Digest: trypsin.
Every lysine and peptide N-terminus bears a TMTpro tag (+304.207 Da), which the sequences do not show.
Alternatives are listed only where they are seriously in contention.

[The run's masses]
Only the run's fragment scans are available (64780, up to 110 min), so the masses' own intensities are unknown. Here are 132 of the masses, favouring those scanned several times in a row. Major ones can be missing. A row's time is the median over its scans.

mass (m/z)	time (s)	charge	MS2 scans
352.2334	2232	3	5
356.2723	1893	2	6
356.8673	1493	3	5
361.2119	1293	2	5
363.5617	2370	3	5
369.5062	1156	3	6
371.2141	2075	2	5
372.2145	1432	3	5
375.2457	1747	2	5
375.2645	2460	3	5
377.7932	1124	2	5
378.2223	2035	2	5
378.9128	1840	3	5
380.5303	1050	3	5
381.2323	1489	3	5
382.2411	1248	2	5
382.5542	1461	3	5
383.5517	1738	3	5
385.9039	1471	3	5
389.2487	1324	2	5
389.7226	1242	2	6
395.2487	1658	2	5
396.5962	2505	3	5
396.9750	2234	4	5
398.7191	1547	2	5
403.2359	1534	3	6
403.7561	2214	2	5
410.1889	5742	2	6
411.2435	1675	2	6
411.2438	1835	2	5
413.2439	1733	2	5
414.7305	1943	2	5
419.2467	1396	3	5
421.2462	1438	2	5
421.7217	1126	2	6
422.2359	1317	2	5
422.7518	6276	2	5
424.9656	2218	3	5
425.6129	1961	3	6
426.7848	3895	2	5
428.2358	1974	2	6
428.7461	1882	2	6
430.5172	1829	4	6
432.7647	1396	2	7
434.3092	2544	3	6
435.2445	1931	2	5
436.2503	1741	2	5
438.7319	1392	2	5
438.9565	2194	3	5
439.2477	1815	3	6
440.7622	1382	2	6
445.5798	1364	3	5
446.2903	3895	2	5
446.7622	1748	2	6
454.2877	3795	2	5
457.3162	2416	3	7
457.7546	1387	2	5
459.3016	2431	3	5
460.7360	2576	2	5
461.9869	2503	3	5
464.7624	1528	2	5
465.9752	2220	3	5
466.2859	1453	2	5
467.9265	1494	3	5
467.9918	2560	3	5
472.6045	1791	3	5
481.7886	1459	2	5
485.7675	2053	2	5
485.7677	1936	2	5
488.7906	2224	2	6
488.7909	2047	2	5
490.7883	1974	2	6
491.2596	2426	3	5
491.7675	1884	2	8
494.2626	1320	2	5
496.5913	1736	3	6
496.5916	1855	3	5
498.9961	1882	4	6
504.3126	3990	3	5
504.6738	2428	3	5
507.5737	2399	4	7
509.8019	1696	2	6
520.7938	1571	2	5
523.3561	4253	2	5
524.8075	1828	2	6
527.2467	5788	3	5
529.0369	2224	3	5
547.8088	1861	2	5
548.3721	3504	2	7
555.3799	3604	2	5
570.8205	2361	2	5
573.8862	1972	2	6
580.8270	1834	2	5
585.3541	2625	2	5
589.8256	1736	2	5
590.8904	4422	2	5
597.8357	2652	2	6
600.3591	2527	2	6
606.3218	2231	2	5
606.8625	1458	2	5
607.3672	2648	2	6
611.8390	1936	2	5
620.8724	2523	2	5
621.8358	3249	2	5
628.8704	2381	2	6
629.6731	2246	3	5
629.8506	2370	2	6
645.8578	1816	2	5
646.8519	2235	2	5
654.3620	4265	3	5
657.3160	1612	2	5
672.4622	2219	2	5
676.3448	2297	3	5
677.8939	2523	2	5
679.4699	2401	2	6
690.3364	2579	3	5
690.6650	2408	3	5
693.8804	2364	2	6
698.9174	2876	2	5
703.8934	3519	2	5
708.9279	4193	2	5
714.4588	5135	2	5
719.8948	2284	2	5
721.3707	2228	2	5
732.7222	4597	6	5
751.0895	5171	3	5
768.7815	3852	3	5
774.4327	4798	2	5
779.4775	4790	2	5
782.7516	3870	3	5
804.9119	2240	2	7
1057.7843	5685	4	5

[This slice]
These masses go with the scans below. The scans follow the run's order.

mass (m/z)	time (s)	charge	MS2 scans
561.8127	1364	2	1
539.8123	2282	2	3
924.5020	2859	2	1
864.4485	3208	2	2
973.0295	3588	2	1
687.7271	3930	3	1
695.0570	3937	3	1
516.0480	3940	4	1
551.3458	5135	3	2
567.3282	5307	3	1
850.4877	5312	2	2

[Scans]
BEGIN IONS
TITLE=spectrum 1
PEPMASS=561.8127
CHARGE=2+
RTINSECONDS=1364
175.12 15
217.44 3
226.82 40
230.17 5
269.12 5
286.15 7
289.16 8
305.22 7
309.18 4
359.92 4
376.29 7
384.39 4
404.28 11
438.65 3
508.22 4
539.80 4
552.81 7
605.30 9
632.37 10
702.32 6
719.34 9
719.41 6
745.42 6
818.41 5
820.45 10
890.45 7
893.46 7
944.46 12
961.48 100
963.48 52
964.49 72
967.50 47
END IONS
Putative IDs: {"VNGGSTQR": "secure"}
Matched peaks: 175.12 [y1] | 286.15 [y2-NH3] | 305.22 [intact tag] | 376.29 [a1] | 404.28 [b1] | 552.81 [p-H2O^2] | 605.30 [y6] | 632.37 [b4] | 702.32 [y7-NH3] | 719.34 [y7] | 820.45 [b6]

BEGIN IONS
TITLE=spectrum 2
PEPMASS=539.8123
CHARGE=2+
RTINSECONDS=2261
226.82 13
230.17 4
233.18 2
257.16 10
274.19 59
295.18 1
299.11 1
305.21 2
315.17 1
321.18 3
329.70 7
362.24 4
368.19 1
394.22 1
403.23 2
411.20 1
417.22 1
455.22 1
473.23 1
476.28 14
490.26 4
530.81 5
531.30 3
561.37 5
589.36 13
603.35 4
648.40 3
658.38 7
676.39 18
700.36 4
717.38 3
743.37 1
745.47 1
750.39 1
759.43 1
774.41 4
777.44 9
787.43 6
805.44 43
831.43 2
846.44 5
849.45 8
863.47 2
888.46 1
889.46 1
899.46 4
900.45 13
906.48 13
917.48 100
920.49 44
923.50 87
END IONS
Putative IDs: {"GNLSEVR": "secure"}
Matched peaks: 257.16 [y2-NH3] | 274.19 [y2] | 305.21 [intact tag] | 315.17 [int(NLS)] | 362.24 [b1] | 403.23 [y3] | 473.23 [y4-NH3] | 476.28 [b2] | 490.26 [y4] | 530.81 [p-H2O^2] | 531.30 [p-NH3^2] | 561.37 [a3] | 589.36 [b3] | 603.35 [y5] | 648.40 [a4] | 658.38 [b4-H2O] | 676.39 [b4] | 700.36 [y6-NH3] | 717.38 [y6] | 777.44 [a5] | 787.43 [b5-H2O] | 805.44 [b5]

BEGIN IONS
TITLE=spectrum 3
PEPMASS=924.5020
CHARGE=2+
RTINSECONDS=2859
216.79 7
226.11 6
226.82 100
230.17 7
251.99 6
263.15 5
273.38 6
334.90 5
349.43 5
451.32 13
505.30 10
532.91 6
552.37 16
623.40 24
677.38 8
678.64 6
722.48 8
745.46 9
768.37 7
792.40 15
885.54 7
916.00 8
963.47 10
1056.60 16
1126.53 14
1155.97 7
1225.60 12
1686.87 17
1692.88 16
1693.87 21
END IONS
Putative IDs: {"AEATDGNYVATK": "secure"}
Matched peaks: 451.32 [y1] | 505.30 [b2] | 552.37 [y2] | 623.40 [y3] | 677.38 [b4] | 722.48 [y4] | 792.40 [b5] | 885.54 [y5] | 916.00 [p-NH3^2] | 963.47 [b7] | 1056.60 [y7] | 1126.53 [b8] | 1225.60 [b9]

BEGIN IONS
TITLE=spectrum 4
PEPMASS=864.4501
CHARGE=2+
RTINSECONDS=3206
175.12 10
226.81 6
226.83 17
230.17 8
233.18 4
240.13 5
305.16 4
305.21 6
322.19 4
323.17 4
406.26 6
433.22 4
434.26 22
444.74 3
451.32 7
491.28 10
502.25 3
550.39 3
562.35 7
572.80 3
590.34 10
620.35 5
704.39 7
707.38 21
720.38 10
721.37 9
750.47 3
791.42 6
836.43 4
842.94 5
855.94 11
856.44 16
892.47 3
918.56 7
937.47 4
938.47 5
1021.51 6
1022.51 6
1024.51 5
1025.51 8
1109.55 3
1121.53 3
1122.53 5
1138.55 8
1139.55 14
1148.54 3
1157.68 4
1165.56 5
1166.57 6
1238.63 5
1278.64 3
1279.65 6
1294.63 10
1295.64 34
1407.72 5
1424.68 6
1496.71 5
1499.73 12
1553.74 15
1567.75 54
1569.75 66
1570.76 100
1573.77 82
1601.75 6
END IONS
Putative IDs: {"EGVNSTESGLQFR": "secure"}
Matched peaks: 175.12 [y1] | 305.16 [y2-NH3] | 305.21 [intact tag] | 322.19 [y2] | 406.26 [a1] | 433.22 [y3-NH3] | 434.26 [b1] | 491.28 [b2] | 562.35 [a3] | 590.34 [b3] | 620.35 [y5] | 704.39 [b4] | 707.38 [y6] | 791.42 [b5] | 836.43 [y7] | 892.47 [b6] | 937.47 [y8] | 1021.51 [b7] | 1022.51 [b7 13C] | 1024.51 [y9] | 1121.53 [y10-NH3] | 1138.55 [y10] | 1148.54 [b9-NH3] | 1165.56 [b9] | 1166.57 [b9 13C] | 1278.64 [b10] | 1294.63 [y12]

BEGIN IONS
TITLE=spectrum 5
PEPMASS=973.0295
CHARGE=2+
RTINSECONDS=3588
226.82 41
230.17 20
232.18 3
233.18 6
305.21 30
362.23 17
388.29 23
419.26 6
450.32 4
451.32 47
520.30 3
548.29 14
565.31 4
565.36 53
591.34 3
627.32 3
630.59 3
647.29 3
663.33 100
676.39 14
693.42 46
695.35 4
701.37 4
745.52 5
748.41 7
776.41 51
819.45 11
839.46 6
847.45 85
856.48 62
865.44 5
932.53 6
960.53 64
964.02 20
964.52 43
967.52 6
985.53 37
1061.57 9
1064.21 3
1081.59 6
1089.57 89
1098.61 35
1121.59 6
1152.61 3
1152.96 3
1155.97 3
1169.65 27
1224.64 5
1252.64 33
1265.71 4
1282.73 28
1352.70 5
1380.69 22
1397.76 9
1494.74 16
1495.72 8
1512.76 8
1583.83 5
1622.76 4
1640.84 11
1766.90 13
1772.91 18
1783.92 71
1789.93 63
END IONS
Putative IDs: {"GGEDLALEYQNK": "secure"}
Matched peaks: 305.21 [intact tag] | 362.23 [b1] | 419.26 [b2] | 451.32 [y1] | 520.30 [a3] | 548.29 [b3] | 565.36 [y2] | 663.33 [b4] | 676.39 [y3-NH3] | 693.42 [y3] | 748.41 [a5] | 776.41 [b5] | 819.45 [a6] | 839.46 [y4-NH3] | 847.45 [b6] | 856.48 [y4] | 932.53 [a7] | 960.53 [b7] | 964.02 [p-H2O^2] | 964.52 [p-NH3^2] | 967.52 [y5-H2O] | 985.53 [y5] | 1061.57 [a8] | 1081.59 [y6-NH3] | 1089.57 [b8] | 1098.61 [y6] | 1152.61 [y7-NH3] | 1169.65 [y7] | 1224.64 [a9] | 1252.64 [b9] | 1265.71 [y8-NH3] | 1282.73 [y8] | 1352.70 [a10] | 1380.69 [b10] | 1397.76 [y9] | 1494.74 [b11] | 1583.83 [y11]

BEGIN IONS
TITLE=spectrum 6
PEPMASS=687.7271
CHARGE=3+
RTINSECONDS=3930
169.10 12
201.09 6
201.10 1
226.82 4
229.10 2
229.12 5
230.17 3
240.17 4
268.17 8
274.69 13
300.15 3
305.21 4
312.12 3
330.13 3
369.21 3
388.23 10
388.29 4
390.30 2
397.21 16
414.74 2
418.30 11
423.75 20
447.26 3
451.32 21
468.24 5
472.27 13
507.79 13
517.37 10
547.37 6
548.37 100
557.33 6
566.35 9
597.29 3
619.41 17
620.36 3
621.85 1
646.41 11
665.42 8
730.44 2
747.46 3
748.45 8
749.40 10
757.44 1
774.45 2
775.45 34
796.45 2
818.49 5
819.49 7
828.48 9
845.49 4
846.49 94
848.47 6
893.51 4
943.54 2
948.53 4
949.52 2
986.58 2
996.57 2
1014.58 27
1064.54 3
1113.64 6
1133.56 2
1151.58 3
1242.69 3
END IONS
Putative IDs: {"LVEEAPAVEAEAPK": "secure"}
Matched peaks: 169.10 [int(AP)] | 201.09 [int(EA)] | 229.12 [int(VE)] | 268.17 [int(PAV)] | 274.69 [y2^2] | 300.15 [int(AVE)] | 305.21 [intact tag] | 312.12 [int(EEA-H2O)] | 330.13 [int(EEA)] | 390.30 [a1] | 397.21 [int(PAVE)] | 418.30 [b1] | 451.32 [y1] | 468.24 [int(PAVEA)] | 517.37 [b2] | 548.37 [y2] | 597.29 [int(PAVEAE)] | 619.41 [y3] | 646.41 [b3] | 730.44 [y4-H2O] | 747.46 [a4] | 748.45 [y4] | 757.44 [b4-H2O] | 775.45 [b4] | 818.49 [a5] | 819.49 [y5] | 828.48 [b5-H2O] | 846.49 [b5] | 943.54 [b6] | 948.53 [y6] | 986.58 [a7] | 996.57 [b7-H2O] | 1014.58 [b7] | 1113.64 [b8] | 1242.69 [b9]

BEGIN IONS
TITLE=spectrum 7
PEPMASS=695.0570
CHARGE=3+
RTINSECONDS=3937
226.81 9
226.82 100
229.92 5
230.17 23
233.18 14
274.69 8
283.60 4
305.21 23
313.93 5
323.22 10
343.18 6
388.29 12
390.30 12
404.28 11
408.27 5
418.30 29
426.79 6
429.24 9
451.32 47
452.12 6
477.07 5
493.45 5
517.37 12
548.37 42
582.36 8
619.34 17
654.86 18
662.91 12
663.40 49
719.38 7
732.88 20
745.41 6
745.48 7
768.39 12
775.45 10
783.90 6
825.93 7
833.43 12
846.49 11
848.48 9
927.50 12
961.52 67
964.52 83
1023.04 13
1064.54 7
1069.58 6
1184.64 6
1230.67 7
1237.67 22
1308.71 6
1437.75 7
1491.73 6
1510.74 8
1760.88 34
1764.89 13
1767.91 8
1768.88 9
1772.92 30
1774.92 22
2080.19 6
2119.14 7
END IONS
Relative to scan 6, the neutral mass is about 21.99 Da heavier. Recurring here: scan 6's b1, b2, b4, b5, y1, y2 and y2^2.
Putative IDs: {"LVEEAPAVEAEAPK + a sodium ion in place of a proton (+21.982 Da) (site open)": "probable"}
Matched peaks: 274.69 [y2^2] | 305.21 [intact tag] | 390.30 [a1] | 418.30 [b1] | 451.32 [y1] | 517.37 [b2] | 548.37 [y2] | 619.34 [y9^2] | 654.86 [y10^2] | 719.38 [y11^2] | 775.45 [b4] | 783.90 [y12^2] | 833.43 [y13^2] | 846.49 [b5] | 1069.58 [y7] | 1237.67 [y9] | 1308.71 [y10] | 1437.75 [y11]

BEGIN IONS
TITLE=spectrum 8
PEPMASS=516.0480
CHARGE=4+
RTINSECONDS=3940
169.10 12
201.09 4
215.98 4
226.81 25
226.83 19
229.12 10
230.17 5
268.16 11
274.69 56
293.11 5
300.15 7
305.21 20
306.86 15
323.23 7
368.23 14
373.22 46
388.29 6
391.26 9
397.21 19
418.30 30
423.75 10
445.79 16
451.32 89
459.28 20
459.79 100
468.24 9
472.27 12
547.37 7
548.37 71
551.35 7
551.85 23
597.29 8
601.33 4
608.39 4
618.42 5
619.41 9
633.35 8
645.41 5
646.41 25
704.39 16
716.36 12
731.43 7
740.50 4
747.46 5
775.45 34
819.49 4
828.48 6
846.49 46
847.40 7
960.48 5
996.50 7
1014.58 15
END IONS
The same neutral mass as scan 6, at another charge and at about the same time. Shared peaks include scan 6's b4, b5, b7, y1, y2, y2^2, y3 and y5.
Putative IDs: {"LVEEAPAVEAEAPK": "secure"}
Matched peaks: 169.10 [int(AP)] | 201.09 [int(EA)] | 229.12 [int(VE)] | 268.16 [int(PAV)] | 274.69 [y2^2] | 300.15 [int(AVE)] | 305.21 [intact tag] | 397.21 [int(PAVE)] | 418.30 [b1] | 451.32 [y1] | 468.24 [int(PAVEA)] | 548.37 [y2] | 597.29 [int(PAVEAE)] | 618.42 [a3] | 619.41 [y3] | 646.41 [b3] | 731.43 [y4-NH3] | 747.46 [a4] | 775.45 [b4] | 819.49 [y5] | 828.48 [b5-H2O] | 846.49 [b5] | 1014.58 [b7]

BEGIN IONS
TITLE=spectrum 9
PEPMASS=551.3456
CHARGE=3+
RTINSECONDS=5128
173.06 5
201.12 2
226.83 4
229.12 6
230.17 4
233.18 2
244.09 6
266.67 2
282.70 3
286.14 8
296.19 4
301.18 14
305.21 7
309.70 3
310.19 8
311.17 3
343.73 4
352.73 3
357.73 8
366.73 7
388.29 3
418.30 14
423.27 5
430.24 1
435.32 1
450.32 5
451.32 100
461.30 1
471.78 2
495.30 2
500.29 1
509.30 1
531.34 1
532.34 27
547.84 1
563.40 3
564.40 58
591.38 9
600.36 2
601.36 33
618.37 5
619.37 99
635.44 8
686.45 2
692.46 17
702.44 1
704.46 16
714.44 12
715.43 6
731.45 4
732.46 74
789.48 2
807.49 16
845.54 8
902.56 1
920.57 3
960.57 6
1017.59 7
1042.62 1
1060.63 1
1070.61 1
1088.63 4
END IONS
Putative IDs: {"LNSLLDGALK": "secure"}
Matched peaks: 173.06 [int(DG)] | 201.12 [int(SL)] | 229.12 [int(LD)] | 244.09 [int(DGA)] | 282.70 [y2^2] | 286.14 [int(LDG)] | 305.21 [intact tag] | 418.30 [b1] | 451.32 [y1] | 532.34 [b2] | 564.40 [y2] | 591.38 [a3] | 601.36 [b3-H2O] | 619.37 [b3] | 635.44 [y3] | 692.46 [y4] | 704.46 [a4] | 714.44 [b4-H2O] | 715.43 [b4-NH3] | 732.46 [b4] | 789.48 [y5-H2O] | 807.49 [y5] | 845.54 [b5] | 902.56 [y6-H2O] | 920.57 [y6] | 960.57 [b6] | 1017.59 [b7] | 1060.63 [a8] | 1070.61 [b8-H2O] | 1088.63 [b8]

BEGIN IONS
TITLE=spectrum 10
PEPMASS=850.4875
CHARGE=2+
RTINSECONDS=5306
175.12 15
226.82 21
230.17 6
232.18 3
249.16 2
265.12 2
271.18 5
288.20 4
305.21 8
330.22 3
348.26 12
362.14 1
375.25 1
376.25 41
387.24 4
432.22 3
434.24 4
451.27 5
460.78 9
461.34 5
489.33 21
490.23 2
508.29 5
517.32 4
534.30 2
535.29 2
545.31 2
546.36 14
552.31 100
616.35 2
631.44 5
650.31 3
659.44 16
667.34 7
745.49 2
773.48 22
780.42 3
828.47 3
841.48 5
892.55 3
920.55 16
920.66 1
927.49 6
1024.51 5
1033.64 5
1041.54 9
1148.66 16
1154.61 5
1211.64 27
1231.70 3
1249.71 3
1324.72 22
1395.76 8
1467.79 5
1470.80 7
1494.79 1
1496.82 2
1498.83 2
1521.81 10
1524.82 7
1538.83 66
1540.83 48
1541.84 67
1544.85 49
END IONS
Putative IDs: {"AIGINFIDTYIR": "secure"}
Matched peaks: 175.12 [y1] | 265.12 [int(TY)] | 271.18 [y2-NH3] | 288.20 [y2] | 305.21 [intact tag] | 348.26 [a1] | 376.25 [b1] | 432.22 [int(GINF)] | 434.24 [y3-NH3] | 451.27 [y3] | 461.34 [a2] | 489.33 [b2] | 490.23 [int(NFID)] | 534.30 [y4-H2O] | 535.29 [y4-NH3] | 546.36 [b3] | 552.31 [y4] | 631.44 [a4] | 650.31 [y5-NH3] | 659.44 [b4] | 667.34 [y5] | 745.49 [a5] | 773.48 [b5] | 780.42 [y6] | 841.48 [p-H2O^2] | 892.55 [a6] | 920.55 [b6] | 927.49 [y7] | 1024.51 [y8-NH3] | 1033.64 [b7] | 1041.54 [y8] | 1148.66 [b8] | 1154.61 [y9] | 1211.64 [y10] | 1231.70 [b9-H2O] | 1249.71 [b9] | 1324.72 [y11] | 1395.76 [b10-NH3]

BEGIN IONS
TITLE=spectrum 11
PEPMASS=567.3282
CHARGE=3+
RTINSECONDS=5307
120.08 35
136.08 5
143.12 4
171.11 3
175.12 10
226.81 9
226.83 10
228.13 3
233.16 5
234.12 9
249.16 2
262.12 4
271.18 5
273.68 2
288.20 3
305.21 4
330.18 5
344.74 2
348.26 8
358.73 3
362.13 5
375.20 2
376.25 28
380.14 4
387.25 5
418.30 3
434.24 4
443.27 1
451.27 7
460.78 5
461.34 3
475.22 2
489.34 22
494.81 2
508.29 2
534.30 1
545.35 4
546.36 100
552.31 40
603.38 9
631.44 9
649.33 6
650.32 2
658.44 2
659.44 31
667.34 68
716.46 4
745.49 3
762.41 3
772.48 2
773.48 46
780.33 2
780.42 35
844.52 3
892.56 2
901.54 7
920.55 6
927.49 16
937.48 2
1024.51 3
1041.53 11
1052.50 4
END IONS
Same neutral mass as scan 10, in a different charge state and at about the same time. Shared peaks include that scan's y1, y2, y3, y4, y5, y6, y7 and y8.
Putative IDs: {"AIGINFIDTYIR": "secure"}
Matched peaks: 120.08 [imm F] | 136.08 [imm Y] | 143.12 [int(IG-CO)] | 171.11 [int(IG)] | 175.12 [y1] | 228.13 [int(IN)] | 234.12 [int(NF-CO)] | 262.12 [int(NF)] | 271.18 [y2-NH3] | 288.20 [y2] | 305.21 [intact tag] | 348.26 [a1] | 362.13 [int(DTY-H2O)] | 375.20 [int(INF)] | 376.25 [b1] | 380.14 [int(DTY)] | 434.24 [y3-NH3] | 451.27 [y3] | 461.34 [a2] | 489.34 [b2] | 534.30 [y4-H2O] | 546.36 [b3] | 552.31 [y4] | 631.44 [a4] | 649.33 [y5-H2O] | 650.32 [y5-NH3] | 659.44 [b4] | 667.34 [y5] | 745.49 [a5] | 762.41 [y6-H2O] | 773.48 [b5] | 780.42 [y6] | 892.56 [a6] | 920.55 [b6] | 927.49 [y7] | 1024.51 [y8-NH3] | 1041.53 [y8]

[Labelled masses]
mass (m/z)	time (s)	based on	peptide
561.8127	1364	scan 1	VNGGSTQR
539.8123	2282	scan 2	GNLSEVR
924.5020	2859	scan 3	AEATDGNYVATK
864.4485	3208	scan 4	EGVNSTESGLQFR
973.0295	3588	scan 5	GGEDLALEYQNK
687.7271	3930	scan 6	LVEEAPAVEAEAPK
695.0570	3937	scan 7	LVEEAPAVEAEAPK + a sodium ion in place of a proton (+21.982 Da) (site open)
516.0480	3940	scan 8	LVEEAPAVEAEAPK
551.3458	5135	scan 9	LNSLLDGALK
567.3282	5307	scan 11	AIGINFIDTYIR
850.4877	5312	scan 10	AIGINFIDTYIR